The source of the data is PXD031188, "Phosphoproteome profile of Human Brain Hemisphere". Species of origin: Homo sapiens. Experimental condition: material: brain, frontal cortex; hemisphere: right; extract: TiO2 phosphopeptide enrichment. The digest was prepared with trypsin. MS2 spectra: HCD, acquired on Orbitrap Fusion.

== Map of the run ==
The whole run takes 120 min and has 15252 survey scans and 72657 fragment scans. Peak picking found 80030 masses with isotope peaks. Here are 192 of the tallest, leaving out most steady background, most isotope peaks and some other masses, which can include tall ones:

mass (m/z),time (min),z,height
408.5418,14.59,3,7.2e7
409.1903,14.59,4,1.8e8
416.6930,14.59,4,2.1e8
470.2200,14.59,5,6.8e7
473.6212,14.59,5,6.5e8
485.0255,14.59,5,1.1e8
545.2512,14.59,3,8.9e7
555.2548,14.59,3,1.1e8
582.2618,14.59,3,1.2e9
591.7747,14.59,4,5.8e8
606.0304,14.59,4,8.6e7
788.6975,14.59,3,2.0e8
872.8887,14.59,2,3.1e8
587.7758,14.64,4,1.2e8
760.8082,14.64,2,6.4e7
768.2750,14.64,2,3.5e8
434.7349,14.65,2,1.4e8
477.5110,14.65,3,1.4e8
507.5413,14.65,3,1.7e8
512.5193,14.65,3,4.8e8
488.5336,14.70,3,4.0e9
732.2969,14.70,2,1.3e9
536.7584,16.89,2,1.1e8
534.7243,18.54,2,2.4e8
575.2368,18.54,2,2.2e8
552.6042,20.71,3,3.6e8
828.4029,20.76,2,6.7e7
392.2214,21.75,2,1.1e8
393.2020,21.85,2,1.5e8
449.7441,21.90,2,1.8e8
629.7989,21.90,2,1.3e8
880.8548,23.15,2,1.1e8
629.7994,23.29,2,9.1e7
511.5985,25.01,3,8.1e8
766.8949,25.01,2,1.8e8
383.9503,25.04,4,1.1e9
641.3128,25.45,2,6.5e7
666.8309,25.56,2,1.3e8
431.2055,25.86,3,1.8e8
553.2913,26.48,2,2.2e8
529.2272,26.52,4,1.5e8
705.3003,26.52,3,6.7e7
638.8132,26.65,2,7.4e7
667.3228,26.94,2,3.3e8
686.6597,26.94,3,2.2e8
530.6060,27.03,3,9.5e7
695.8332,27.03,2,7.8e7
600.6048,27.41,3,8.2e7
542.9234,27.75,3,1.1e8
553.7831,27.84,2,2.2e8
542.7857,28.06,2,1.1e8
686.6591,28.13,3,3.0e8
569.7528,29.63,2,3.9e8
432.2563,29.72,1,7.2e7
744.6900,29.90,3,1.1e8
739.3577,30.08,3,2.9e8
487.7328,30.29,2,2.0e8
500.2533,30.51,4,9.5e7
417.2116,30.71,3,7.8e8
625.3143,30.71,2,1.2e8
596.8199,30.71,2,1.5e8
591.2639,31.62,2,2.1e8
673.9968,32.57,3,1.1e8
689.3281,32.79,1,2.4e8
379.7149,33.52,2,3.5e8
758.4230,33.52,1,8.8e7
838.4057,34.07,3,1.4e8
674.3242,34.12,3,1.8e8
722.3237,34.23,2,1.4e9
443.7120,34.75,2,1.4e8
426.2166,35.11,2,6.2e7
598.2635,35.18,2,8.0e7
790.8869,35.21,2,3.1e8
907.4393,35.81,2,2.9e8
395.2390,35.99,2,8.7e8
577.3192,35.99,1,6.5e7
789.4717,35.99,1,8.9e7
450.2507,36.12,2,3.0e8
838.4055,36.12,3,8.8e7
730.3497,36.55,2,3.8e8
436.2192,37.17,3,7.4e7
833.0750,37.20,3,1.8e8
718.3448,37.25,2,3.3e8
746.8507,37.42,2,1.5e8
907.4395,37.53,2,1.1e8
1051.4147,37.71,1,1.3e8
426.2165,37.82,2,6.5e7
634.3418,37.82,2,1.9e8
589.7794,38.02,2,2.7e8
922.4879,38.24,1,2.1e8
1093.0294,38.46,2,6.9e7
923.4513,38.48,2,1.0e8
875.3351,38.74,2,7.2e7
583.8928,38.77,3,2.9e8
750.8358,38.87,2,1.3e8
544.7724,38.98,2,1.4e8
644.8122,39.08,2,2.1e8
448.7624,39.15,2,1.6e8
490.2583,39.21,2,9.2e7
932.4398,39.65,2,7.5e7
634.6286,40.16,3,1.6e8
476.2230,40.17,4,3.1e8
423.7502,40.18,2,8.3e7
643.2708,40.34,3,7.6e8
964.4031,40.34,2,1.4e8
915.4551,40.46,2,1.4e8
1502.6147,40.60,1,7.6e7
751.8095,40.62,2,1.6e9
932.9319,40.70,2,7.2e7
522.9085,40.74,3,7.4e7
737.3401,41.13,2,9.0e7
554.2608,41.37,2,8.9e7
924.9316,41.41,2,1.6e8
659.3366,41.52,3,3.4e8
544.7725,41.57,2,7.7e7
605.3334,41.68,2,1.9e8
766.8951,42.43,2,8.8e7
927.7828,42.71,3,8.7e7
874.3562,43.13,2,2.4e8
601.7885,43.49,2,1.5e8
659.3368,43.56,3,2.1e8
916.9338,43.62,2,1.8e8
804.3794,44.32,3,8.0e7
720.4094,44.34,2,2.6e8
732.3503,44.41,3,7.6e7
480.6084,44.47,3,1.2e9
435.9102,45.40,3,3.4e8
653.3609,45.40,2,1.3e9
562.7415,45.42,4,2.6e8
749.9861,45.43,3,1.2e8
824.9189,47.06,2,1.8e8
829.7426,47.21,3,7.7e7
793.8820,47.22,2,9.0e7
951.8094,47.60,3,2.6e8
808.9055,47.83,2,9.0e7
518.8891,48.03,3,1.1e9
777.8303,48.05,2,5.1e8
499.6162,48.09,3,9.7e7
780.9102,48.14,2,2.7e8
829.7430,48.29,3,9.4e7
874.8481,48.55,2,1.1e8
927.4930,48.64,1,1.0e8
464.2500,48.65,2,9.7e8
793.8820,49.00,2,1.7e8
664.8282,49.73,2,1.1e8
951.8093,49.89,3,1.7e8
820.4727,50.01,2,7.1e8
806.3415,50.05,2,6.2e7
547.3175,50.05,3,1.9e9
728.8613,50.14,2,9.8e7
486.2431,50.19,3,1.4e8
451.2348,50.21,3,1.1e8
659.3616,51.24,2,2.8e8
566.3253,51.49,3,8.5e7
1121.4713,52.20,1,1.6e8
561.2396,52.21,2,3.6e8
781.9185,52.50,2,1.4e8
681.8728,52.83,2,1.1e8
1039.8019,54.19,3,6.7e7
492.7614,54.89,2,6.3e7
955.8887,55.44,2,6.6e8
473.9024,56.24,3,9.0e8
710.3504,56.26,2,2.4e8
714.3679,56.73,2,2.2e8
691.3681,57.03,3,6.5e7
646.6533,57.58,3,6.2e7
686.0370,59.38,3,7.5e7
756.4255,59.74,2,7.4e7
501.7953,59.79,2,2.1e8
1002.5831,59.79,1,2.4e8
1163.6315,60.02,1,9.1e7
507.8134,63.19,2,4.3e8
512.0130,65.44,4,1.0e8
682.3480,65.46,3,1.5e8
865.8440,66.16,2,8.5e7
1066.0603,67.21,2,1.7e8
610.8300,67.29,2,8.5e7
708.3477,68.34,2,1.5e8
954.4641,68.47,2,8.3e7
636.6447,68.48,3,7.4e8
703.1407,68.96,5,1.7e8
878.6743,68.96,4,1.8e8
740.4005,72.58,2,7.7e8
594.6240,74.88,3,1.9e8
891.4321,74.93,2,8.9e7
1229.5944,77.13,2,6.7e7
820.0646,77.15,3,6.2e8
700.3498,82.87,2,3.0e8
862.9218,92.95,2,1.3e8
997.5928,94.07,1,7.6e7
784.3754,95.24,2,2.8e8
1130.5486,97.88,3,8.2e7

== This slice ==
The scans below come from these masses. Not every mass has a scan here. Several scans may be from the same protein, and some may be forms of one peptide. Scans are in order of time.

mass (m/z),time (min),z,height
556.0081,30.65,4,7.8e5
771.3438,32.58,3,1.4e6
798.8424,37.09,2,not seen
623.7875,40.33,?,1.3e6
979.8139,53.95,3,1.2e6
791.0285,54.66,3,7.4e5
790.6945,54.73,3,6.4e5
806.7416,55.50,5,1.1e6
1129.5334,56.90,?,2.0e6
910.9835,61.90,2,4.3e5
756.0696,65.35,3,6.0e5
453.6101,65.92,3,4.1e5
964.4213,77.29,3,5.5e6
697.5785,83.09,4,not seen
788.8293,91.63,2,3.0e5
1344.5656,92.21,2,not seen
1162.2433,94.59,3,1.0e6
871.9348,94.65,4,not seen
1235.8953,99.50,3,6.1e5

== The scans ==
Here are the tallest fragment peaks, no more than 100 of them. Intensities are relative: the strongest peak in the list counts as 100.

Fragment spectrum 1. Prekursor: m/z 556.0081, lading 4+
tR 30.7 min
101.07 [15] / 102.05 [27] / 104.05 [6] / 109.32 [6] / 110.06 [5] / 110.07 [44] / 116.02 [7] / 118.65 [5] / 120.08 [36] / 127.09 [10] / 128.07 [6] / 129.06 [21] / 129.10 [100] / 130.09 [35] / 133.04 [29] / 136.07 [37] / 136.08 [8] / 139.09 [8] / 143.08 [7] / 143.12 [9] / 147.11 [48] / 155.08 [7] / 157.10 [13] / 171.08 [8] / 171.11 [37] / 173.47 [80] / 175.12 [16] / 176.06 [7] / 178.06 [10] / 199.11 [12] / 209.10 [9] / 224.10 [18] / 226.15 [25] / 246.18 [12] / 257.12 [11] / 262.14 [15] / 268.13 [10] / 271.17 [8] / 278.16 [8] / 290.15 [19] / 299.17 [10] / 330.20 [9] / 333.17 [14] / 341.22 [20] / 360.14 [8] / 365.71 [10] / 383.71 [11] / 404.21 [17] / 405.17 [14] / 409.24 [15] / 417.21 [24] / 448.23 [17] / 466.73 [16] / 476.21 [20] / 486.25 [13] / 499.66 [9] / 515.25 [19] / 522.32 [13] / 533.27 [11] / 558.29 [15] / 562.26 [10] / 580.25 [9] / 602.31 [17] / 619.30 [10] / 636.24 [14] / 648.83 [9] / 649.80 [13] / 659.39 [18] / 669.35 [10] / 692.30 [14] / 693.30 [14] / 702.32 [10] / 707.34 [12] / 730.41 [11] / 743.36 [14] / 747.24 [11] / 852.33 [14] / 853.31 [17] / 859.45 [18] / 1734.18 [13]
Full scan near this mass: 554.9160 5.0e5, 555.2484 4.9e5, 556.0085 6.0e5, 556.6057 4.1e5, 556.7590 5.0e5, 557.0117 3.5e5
ID: S[Phospho]PTHEKNTMGAQEAHIYVK (confidence 0.70); alternatively SPTHEKNT[Phospho]MGAQEAHIYVK (confidence 0.10); alternatively SPT[Phospho]HEKNTMGAQEAHIYVK (confidence 0.05)
Peak annotations (top candidate): y1+ 147.11; y2+ 246.18; y3+ 409.24; y4+ 522.32; y5+ 659.39; y5++ 330.20; y6+ 730.41; y6++ 365.71; y7+ 859.45; y10++ 558.29; y16+++ 619.30; b18+++ 692.30; y1-H2O+ 129.10; y1-NH3+ 130.09; b3-H3PO4+ 268.13; internal GAQ 257.12; internal PTHEKN 707.34; immonium Q 101.07; immonium E 102.05; immonium M 104.05; immonium H 110.07; immonium Y 136.07

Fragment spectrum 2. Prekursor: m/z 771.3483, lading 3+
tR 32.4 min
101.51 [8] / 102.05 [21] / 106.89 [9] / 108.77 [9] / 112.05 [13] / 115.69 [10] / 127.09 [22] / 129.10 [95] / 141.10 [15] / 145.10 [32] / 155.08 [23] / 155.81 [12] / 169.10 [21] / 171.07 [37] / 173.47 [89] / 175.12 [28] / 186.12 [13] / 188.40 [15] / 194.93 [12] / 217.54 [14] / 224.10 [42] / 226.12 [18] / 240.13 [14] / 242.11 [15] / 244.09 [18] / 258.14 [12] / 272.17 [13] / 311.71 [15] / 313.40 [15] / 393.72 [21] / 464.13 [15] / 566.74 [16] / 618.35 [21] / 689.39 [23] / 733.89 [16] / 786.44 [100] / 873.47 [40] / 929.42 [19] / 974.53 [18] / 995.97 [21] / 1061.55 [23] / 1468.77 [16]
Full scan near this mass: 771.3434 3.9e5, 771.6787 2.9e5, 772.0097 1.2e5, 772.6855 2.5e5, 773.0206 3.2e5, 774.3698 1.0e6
ID: SSS[Phospho]PGAGGGHSTSTSTSPATTLQR (confidence 0.40); alternatively SS[Phospho]SPGAGGGHSTSTSTSPATTLQR (confidence 0.10); alternatively S[Phospho]SSPGAGGGHSTSTSTSPATTLQR (confidence 0.10); alternatively SSSPGAGGGHSTS[Phospho]TSTSPATTLQR (confidence 0.10); alternatively something unlisted (confidence 0.30)
Peak annotations (top candidate): y1+ 175.12; y5+ 618.35; y6+ 689.39; y7+ 786.44; y7++ 393.72; y8+ 873.47; y10+ 1061.55; b3-H3PO4+ 244.09; internal PGA 226.12

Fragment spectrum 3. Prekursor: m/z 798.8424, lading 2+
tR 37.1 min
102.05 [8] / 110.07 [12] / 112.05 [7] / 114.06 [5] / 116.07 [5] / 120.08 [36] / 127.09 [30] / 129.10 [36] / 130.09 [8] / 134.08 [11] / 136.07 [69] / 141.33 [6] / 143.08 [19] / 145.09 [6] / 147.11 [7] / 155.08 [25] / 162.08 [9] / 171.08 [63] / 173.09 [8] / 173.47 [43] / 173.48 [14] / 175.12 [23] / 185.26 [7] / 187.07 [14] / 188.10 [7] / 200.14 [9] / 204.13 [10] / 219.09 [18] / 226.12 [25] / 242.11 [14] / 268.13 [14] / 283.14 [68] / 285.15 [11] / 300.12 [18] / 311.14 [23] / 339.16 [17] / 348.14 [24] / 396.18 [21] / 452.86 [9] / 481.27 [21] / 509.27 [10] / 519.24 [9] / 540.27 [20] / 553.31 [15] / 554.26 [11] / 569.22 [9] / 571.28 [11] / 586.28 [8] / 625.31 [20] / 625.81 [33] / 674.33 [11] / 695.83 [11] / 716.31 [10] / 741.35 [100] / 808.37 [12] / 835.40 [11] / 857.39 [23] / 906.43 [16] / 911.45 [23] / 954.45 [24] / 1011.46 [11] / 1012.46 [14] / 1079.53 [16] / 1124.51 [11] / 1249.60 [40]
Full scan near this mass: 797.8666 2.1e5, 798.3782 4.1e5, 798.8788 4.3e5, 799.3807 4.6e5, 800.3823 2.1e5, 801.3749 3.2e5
ID: not identified

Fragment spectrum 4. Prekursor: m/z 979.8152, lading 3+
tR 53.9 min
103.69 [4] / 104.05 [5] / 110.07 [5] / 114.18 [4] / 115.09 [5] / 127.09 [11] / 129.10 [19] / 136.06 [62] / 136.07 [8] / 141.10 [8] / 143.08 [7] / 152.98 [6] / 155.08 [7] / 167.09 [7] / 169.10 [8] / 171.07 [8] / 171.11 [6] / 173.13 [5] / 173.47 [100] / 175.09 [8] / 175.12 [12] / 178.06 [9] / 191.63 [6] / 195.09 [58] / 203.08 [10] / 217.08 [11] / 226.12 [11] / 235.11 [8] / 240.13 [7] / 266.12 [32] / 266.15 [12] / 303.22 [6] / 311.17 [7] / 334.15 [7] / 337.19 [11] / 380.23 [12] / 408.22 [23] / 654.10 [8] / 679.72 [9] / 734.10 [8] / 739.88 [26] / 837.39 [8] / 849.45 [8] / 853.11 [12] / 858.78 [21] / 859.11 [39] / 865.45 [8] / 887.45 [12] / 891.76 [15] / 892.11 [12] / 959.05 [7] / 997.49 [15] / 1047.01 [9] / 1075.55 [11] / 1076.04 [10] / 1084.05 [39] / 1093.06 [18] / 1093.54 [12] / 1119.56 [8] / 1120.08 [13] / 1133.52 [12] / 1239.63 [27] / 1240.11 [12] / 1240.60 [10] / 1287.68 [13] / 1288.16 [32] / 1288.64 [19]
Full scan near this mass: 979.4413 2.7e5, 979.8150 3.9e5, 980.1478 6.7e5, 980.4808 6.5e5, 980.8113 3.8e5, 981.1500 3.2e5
ID: GHAPPAAAPGPAPLSS[Phospho]PVREPPQLEEER (confidence 0.75); alternatively GHAPPAAAPGPAPLS[Phospho]SPVREPPQLEEER (confidence 0.15)
Peak annotations (top candidate): y1+ 175.12; y8+ 997.49; y12++ 739.88; b2+ 195.09; b3+ 266.12; y18-H2O++ 1047.01; y20-H3PO4++ 1084.05; y21-H3PO4++ 1119.56; y25-H3PO4++ 1287.68; a2+ 167.09; internal APG 226.12; internal PAA 240.13; internal APP 266.15; internal PAAA 311.17; internal APPA 337.19; internal PPAAA 408.22; immonium H 110.07

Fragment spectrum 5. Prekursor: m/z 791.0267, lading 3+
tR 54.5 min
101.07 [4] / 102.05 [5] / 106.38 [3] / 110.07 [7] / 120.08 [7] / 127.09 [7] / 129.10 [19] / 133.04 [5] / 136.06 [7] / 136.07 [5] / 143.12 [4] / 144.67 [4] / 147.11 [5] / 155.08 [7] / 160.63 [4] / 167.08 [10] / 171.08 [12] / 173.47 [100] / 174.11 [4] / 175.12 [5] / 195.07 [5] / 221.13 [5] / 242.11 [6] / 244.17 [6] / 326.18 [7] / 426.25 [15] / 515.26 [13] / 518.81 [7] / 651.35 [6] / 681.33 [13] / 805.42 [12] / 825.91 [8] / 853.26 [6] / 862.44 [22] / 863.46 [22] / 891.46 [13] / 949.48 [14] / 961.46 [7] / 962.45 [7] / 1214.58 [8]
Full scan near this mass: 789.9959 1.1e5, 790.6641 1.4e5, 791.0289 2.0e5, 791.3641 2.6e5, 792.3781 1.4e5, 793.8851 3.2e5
ID: SRSPSPS[Phospho]PLPS[Phospho]PASGPGPGAPGPR isolated at M+1 (confidence 0.80); alternatively something unlisted (confidence 0.20)
Peak annotations: y1+ 175.12; y4+ 426.25; y7+ 651.35; y7++ 326.18; y9+ 805.42; y10+ 862.44; y11+ 949.48; b5+ 515.26; b7-H3PO4+ 681.33; b9-H3PO4+ 891.46

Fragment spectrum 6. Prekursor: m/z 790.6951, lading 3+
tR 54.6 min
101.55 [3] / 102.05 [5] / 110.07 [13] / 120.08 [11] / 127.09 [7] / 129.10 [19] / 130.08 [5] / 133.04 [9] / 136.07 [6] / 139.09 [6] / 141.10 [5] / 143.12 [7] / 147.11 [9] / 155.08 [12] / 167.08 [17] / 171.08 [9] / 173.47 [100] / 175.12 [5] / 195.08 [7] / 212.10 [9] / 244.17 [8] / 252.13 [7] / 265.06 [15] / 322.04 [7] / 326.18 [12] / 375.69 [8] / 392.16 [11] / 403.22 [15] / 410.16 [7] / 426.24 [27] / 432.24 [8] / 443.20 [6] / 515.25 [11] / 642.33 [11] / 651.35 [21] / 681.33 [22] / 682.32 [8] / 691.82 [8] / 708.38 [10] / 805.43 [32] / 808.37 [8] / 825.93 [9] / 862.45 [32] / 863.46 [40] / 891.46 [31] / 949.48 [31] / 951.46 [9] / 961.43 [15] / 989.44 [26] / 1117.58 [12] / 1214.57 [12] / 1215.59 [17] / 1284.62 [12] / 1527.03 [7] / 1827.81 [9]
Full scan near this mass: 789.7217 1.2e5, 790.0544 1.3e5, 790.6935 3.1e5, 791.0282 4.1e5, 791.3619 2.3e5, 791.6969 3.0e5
ID: SRSPSPS[Phospho]PLPS[Phospho]PASGPGPGAPGPR (confidence 0.85); alternatively something unlisted (confidence 0.15)
Peak annotations: y1+ 175.12; y4+ 426.24; y7+ 651.35; y7++ 326.18; y8+ 708.38; y9+ 805.43; y9++ 403.22; y10+ 862.45; y11+ 949.48; y13+ 1117.58; b5+ 515.25; b9+ 989.44; y15-H3PO4++ 642.33; b7-H3PO4+ 681.33; b9-H3PO4+ 891.46; internal GPG 212.10; internal PGP 252.13

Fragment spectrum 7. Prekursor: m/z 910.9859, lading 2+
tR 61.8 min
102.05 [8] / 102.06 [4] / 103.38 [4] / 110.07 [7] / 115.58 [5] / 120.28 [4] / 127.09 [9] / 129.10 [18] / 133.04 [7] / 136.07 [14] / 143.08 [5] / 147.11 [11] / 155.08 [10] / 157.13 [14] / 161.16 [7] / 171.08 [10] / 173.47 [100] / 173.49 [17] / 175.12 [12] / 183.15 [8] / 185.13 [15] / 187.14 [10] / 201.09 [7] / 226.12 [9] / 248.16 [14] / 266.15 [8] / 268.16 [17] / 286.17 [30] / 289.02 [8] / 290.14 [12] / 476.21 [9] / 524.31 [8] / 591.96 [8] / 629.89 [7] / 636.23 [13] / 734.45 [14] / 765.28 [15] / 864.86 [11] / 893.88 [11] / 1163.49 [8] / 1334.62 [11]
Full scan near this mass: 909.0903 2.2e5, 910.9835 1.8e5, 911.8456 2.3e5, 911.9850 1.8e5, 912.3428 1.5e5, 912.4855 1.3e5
ID: AITIANQTNC[Carbamidomethyl]PLYITK (confidence 0.90)
Peak annotations: y1+ 147.11; y2+ 248.16; y4+ 524.31; y6+ 734.45; b2+ 185.13; b3+ 286.17; y1-H2O+ 129.10; y11-NH3+ 1334.62; b3-H2O+ 268.16; a2+ 157.13; immonium C(cam) 133.04; immonium Y 136.07

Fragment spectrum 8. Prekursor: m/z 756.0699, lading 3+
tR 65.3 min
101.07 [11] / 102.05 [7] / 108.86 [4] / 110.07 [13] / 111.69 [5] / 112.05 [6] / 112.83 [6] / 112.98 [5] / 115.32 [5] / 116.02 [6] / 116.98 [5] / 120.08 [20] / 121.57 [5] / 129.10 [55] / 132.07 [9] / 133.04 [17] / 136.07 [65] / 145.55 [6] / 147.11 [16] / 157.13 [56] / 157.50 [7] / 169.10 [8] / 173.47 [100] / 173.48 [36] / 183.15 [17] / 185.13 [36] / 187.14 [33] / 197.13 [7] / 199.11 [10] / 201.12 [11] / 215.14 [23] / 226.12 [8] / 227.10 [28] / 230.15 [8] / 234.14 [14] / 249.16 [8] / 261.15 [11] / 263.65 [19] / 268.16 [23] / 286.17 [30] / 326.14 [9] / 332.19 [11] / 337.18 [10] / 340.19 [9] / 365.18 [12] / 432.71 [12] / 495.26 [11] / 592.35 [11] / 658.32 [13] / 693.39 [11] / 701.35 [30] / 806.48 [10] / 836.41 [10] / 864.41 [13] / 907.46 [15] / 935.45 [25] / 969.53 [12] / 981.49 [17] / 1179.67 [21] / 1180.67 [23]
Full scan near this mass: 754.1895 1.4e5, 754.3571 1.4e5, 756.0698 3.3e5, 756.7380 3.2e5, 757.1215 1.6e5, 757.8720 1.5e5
Against scan 7, this peptide measures about 445.23 Da heavier. Recurring here: scan 7's b2+, b3+ and y1+. Shifted by that mass: that scan's y2+ to 693.39 (y6+ here), y6+ to 1179.67 (y10+ here).
ID: AITIANQTNC[Carbamidomethyl]PLYITKVMSK (confidence 0.99)
Peak annotations: y1+ 147.11; y2+ 234.14; y3+ 365.18; y5+ 592.35; y6+ 693.39; y7+ 806.48; y10+ 1179.67; b2+ 185.13; b3+ 286.17; y1-H2O+ 129.10; b3-H2O+ 268.16; a2+ 157.13; immonium Q 101.07; immonium C(cam) 133.04; immonium Y 136.07; y10+ M+1 1180.67

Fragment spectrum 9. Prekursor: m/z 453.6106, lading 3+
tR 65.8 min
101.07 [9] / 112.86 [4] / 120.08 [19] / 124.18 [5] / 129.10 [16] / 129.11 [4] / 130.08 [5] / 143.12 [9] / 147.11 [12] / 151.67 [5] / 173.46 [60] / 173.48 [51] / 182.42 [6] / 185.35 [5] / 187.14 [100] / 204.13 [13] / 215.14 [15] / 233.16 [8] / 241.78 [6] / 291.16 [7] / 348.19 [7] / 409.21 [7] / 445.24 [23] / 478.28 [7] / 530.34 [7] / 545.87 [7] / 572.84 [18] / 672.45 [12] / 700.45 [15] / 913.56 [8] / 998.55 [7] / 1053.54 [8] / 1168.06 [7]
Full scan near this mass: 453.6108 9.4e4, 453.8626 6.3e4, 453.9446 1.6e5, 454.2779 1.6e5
ID: TLFILRGLPGSGK (confidence 0.99)
Peak annotations: y1+ 147.11; y2+ 204.13; y3+ 291.16; y4+ 348.19; y5+ 445.24; y11++ 572.84; b2+ 215.14; y1-H2O+ 129.10; y1-NH3+ 130.08; a2+ 187.14; internal FILR 530.34; immonium F 120.08; immonium R 129.11

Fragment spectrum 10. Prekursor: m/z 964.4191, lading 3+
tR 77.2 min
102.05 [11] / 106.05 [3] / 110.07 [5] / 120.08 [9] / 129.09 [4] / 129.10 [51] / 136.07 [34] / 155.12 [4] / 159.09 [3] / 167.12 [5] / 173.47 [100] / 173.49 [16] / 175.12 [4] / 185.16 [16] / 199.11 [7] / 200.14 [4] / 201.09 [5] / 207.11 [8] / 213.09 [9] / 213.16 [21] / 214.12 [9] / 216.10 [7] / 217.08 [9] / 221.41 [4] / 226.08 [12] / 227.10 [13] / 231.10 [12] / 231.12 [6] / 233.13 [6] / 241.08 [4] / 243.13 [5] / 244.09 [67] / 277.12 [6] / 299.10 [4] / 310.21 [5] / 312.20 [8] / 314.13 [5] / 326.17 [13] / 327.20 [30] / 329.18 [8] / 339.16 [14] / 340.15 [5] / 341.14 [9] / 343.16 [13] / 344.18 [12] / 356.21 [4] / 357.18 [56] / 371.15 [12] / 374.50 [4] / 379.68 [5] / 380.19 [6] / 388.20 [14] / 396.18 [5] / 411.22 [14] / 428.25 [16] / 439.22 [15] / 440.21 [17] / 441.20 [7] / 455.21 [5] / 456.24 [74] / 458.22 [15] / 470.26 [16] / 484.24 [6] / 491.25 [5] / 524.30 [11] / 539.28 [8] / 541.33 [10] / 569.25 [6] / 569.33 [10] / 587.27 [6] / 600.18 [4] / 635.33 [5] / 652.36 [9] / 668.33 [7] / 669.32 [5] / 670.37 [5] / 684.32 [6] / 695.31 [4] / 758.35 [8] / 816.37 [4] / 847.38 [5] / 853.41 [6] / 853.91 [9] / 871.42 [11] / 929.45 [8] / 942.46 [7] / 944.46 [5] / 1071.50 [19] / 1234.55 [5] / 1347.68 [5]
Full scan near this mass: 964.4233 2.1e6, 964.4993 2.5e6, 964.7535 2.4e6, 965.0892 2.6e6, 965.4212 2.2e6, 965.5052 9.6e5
ID: KMGAPESGLAEYLFDKHTLGDS[Phospho]DNES (confidence 0.40); alternatively KMGAPESGLAEYLFDKHT[Phospho]LGDSDNES (confidence 0.40); alternatively KMGAPESGLAEY[Phospho]LFDKHTLGDSDNES (confidence 0.05)
Peak annotations (top candidate): y1+ 106.05; b4+ 388.20; b5++ 243.13; b8+ 758.35; b8++ 379.68; b9+ 871.42; b10+ 942.46; b11+ 1071.50; b12+ 1234.55; b13+ 1347.68; y2-H2O+ 217.08; b9-H2O+ 853.41; b17-NH3++ 929.45; immonium E 102.05; immonium H 110.07; immonium F 120.08; immonium Y 136.07

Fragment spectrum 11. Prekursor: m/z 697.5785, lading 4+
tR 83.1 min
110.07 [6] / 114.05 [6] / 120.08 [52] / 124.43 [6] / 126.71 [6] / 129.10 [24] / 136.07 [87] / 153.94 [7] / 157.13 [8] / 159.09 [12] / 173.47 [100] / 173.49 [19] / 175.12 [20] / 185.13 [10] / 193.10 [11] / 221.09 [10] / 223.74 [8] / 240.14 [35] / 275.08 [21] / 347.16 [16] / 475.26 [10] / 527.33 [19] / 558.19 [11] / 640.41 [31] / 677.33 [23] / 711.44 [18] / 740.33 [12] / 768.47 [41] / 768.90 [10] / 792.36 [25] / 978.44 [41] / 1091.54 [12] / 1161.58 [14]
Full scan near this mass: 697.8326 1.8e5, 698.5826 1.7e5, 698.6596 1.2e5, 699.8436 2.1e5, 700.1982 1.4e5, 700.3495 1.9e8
ID: SGRLLLAGYDDFNC[Carbamidomethyl]NIWDAMKGDR (confidence 0.99)
Peak annotations: y1+ 175.12; y3+ 347.16; y4+ 475.26; y4+++ 159.09; y6+ 677.33; y7+ 792.36; y8+ 978.44; y9+ 1091.54; y12++ 740.33; b5+ 527.33; b6+ 640.41; b7+ 711.44; b8+ 768.47; b11+ 1161.58; internal LA-CO 157.13; internal LA 185.13; internal GY-CO 193.10; internal GY 221.09; internal NC[Carbamidomethyl] 275.08; immonium F 120.08; immonium Y 136.07

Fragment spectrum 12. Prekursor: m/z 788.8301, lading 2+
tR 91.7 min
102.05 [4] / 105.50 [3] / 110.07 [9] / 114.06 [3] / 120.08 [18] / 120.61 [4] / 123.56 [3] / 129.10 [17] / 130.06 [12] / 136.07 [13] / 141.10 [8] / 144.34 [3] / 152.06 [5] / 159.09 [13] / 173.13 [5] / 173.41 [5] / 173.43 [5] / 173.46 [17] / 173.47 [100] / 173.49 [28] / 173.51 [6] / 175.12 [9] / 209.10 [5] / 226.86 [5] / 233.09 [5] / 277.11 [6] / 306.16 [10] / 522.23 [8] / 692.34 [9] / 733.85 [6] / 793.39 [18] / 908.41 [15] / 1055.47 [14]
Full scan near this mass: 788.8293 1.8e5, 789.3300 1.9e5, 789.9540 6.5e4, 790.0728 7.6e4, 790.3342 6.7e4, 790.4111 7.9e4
ID: APS[Phospho]WFDTGLSEMR (confidence 0.99)
Peak annotations: y1+ 175.12; y2+ 306.16; y4+ 522.23; y6+ 692.34; y7+ 793.39; y8+ 908.41; y9+ 1055.47; a2+ 141.10; immonium E 102.05; immonium F 120.08; immonium W 159.09

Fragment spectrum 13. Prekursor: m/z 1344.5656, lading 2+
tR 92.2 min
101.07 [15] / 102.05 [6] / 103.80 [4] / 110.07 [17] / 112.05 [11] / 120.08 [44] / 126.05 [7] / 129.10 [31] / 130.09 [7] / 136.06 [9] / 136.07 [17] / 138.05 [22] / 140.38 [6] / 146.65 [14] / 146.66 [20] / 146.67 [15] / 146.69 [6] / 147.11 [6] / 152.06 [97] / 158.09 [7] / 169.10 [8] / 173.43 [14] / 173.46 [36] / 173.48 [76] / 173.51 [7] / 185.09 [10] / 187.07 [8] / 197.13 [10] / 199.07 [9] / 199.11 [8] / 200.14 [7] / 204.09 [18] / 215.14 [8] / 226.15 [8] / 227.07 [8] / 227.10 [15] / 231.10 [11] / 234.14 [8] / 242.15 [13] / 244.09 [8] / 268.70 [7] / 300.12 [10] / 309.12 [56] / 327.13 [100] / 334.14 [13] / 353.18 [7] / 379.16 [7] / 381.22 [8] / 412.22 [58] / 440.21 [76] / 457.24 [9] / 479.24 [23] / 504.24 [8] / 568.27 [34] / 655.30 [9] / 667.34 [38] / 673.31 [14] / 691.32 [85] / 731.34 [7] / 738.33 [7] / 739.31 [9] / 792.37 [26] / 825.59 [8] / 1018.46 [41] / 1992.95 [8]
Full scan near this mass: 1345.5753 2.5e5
ID: [Gln->pyro-Glu]-QSQIQVFEDGADTTS[Phospho]PETPDSSASK (confidence 0.75); alternatively [Gln->pyro-Glu]-QSQIQVFEDGADT[Phospho]TSPETPDSSASK (confidence 0.15); alternatively [Gln->pyro-Glu]-QSQIQVFEDGADTT[Phospho]SPETPDSSASK (confidence 0.10)
Peak annotations (top candidate): y1+ 147.11; y2+ 234.14; y5+ 479.24; y7+ 691.32; y8+ 792.37; y10+ 1018.46; b2+ 199.07; b3+ 327.13; b4+ 440.21; b5+ 568.27; b6+ 667.34; y1-H2O+ 129.10; y1-NH3+ 130.09; y7-H2O+ 673.31; y15-H3PO4++ 738.33; b3-H2O+ 309.12; a4+ 412.22; internal AD 187.07; internal TP 199.11; internal PE 227.10; internal ET 231.10; internal QI 242.15; internal DGA 244.09; internal PDS 300.12; internal SQIQ 457.24; internal QVFE 504.24; immonium Q 101.07; immonium E 102.05; immonium F 120.08

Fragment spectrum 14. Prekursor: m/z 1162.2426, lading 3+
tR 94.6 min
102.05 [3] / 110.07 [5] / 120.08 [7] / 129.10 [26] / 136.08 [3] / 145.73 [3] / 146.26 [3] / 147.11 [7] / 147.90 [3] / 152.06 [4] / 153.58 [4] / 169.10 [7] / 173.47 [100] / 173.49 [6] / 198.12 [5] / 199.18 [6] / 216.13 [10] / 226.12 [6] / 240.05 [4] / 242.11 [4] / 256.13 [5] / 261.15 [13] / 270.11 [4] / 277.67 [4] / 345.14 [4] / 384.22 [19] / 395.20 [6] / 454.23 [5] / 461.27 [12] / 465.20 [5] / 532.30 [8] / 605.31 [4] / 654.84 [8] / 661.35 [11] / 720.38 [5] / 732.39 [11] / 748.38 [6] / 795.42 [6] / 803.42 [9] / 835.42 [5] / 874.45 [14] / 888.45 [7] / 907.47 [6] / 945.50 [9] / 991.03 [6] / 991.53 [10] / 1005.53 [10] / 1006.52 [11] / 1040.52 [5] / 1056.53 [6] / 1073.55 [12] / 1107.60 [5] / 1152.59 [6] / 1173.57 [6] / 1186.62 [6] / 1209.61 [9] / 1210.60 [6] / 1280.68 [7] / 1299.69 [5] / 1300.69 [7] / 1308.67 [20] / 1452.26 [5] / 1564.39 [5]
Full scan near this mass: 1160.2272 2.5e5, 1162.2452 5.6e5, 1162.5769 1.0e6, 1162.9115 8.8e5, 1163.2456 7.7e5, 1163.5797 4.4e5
ID: ILS[Phospho]DVTHSAVFGVPASKS[Phospho]TQLLQAAAAEASLNK (confidence 0.20); alternatively ILS[Phospho]DVTHSAVFGVPAS[Phospho]KSTQLLQAAAAEASLNK (confidence 0.15); alternatively ILS[Phospho]DVTHSAVFGVPASKST[Phospho]QLLQAAAAEASLNK (confidence 0.10); alternatively ILSDVTHS[Phospho]AVFGVPASKS[Phospho]TQLLQAAAAEASLNK (confidence 0.10); alternatively something unlisted (confidence 0.45)
Peak annotations (top candidate): y1+ 147.11; y2+ 261.15; y4+ 461.27; y5+ 532.30; y6+ 661.35; y7+ 732.39; y8+ 803.42; y9+ 874.45; y10+ 945.50; y11+ 1073.55; y12+ 1186.62; y1-H2O+ 129.10; y11-NH3+ 1056.53; y20-H3PO4++ 991.03; b7-H3PO4+ 748.38; b8-H3PO4+ 835.42; b10-H3PO4+ 1005.53; b11-H3PO4+ 1152.59; b12-H3PO4+ 1209.61; b12-H3PO4++ 605.31; b13-H3PO4+ 1308.67; b13-H3PO4++ 654.84; a2+ 199.18; internal PAS 256.13; internal PASK 384.22; internal HSAV 395.20; immonium E 102.05; immonium H 110.07; immonium F 120.08; y20-H3PO4++ M+1 991.53

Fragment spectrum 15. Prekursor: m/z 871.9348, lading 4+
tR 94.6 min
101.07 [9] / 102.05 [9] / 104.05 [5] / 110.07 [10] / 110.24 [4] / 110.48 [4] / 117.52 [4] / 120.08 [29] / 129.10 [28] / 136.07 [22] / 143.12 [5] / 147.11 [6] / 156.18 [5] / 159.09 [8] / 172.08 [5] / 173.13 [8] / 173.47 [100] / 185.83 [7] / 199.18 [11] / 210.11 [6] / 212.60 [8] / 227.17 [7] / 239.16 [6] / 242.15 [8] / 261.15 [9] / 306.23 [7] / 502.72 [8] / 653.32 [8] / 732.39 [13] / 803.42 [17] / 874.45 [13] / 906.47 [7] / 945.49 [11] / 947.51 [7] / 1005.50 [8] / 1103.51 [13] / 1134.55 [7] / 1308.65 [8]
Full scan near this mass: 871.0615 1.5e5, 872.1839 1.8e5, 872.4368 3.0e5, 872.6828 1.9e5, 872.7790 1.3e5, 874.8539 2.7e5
ID: ILS[Phospho]DVTHSAVFGVPASKS[Phospho]TQLLQAAAAEASLNK (confidence 0.15); alternatively ILS[Phospho]DVTHSAVFGVPAS[Phospho]KSTQLLQAAAAEASLNK (confidence 0.15); alternatively ILSDVTHS[Phospho]AVFGVPASKS[Phospho]TQLLQAAAAEASLNK (confidence 0.10); alternatively ILSDVTHS[Phospho]AVFGVPAS[Phospho]KSTQLLQAAAAEASLNK (confidence 0.10); alternatively something unlisted (confidence 0.50)
Peak annotations (top candidate): y1+ 147.11; y2+ 261.15; y7+ 732.39; y8+ 803.42; y9+ 874.45; y10+ 945.49; b2+ 227.17; b9++ 502.72; b10+ 1103.51; y1-H2O+ 129.10; a2+ 199.18; immonium Q 101.07; immonium E 102.05; immonium H 110.07; immonium F 120.08

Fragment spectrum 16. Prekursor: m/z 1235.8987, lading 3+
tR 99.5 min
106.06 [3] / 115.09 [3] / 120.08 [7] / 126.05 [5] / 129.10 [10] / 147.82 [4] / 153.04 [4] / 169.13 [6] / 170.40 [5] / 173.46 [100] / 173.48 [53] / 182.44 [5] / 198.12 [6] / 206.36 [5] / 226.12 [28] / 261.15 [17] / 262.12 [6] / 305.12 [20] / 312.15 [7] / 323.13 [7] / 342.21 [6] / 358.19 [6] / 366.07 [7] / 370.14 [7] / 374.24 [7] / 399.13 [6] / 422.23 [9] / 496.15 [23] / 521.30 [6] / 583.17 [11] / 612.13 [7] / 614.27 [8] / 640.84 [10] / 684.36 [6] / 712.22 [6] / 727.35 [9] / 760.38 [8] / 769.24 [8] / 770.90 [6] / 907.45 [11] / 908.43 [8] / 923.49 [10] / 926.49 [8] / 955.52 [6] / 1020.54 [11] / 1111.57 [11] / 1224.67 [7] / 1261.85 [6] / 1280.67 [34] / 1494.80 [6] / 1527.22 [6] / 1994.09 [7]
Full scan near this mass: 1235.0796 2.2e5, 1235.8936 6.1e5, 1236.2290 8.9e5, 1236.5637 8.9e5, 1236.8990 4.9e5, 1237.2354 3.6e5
ID: [Gln->pyro-Glu]-QSS[Phospho]MDSEGNFNPQPVDTSNITIPEKLEYFINK (confidence 0.45); alternatively [Gln->pyro-Glu]-QS[Phospho]SMDSEGNFNPQPVDTSNITIPEKLEYFINK (confidence 0.40); alternatively something unlisted (confidence 0.15)
Peak annotations (top candidate): y2+ 261.15; y3+ 374.24; y4+ 521.30; y5+ 684.36; y7+ 926.49; y10+ 1280.67; y10++ 640.84; y12+ 1494.80; y16++ 955.52; b3+ 366.07; b5+ 612.13; y1-H2O+ 129.10; b4-H3PO4+ 399.13; internal PVD 312.15; internal PQPV 422.23; internal PEKLEY 760.38; immonium F 120.08

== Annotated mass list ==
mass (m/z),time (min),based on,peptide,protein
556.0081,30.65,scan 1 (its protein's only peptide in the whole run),S[Phospho]PTHEKNTMGAQEAHIYVK (site uncertain),OPALIN (rests on one peptide)
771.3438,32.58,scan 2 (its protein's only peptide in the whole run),SSS[Phospho]PGAGGGHSTSTSTSPATTLQR (only a guess),"IQSEC2, if the peptide is right (rests on one peptide)"
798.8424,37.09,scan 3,unassigned,-
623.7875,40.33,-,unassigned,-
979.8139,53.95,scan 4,GHAPPAAAPGPAPLSS[Phospho]PVREPPQLEEER (site uncertain),TMEM163
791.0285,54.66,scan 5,SRSPSPS[Phospho]PLPS[Phospho]PASGPGPGAPGPR isolated at M+1 (uncertain),"SHANK3, if the peptide is right"
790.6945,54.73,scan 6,SRSPSPS[Phospho]PLPS[Phospho]PASGPGPGAPGPR,SHANK3
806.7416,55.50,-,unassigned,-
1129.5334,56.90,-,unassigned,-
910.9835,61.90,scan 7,AITIANQTNC[Carbamidomethyl]PLYITK,DPYSL2
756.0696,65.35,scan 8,AITIANQTNC[Carbamidomethyl]PLYITKVMSK,DPYSL2
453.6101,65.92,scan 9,TLFILRGLPGSGK,CNP
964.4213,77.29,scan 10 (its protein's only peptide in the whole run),KMGAPESGLAEYLFDKHTLGDS[Phospho]DNES (site uncertain),FTH1 (rests on one peptide)
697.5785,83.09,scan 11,SGRLLLAGYDDFNC[Carbamidomethyl]NIWDAMKGDR,GNB2
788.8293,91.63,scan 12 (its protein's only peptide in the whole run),APS[Phospho]WFDTGLSEMR,CRYAB (rests on one peptide)
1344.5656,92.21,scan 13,[Gln->pyro-Glu]-QSQIQVFEDGADTTS[Phospho]PETPDSSASK (site uncertain),DCTN1
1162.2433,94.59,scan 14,ILS[Phospho]DVTHSAVFGVPASKS[Phospho]TQLLQAAAAEASLNK (only a guess),"AAK1, if the peptide is right"
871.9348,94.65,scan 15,ILS[Phospho]DVTHSAVFGVPASKS[Phospho]TQLLQAAAAEASLNK (only a guess),"AAK1, if the peptide is right"
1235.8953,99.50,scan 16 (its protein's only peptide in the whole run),[Gln->pyro-Glu]-QSS[Phospho]MDSEGNFNPQPVDTSNITIPEKLEYFINK (site uncertain),RYR2 (rests on one peptide)

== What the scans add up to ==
- Scans 7 and 8: 2 peptides of Dihydropyrimidinase-related protein 2 (DPYSL2, Q16555). These scans cover residues 239-258 of its 572 residues.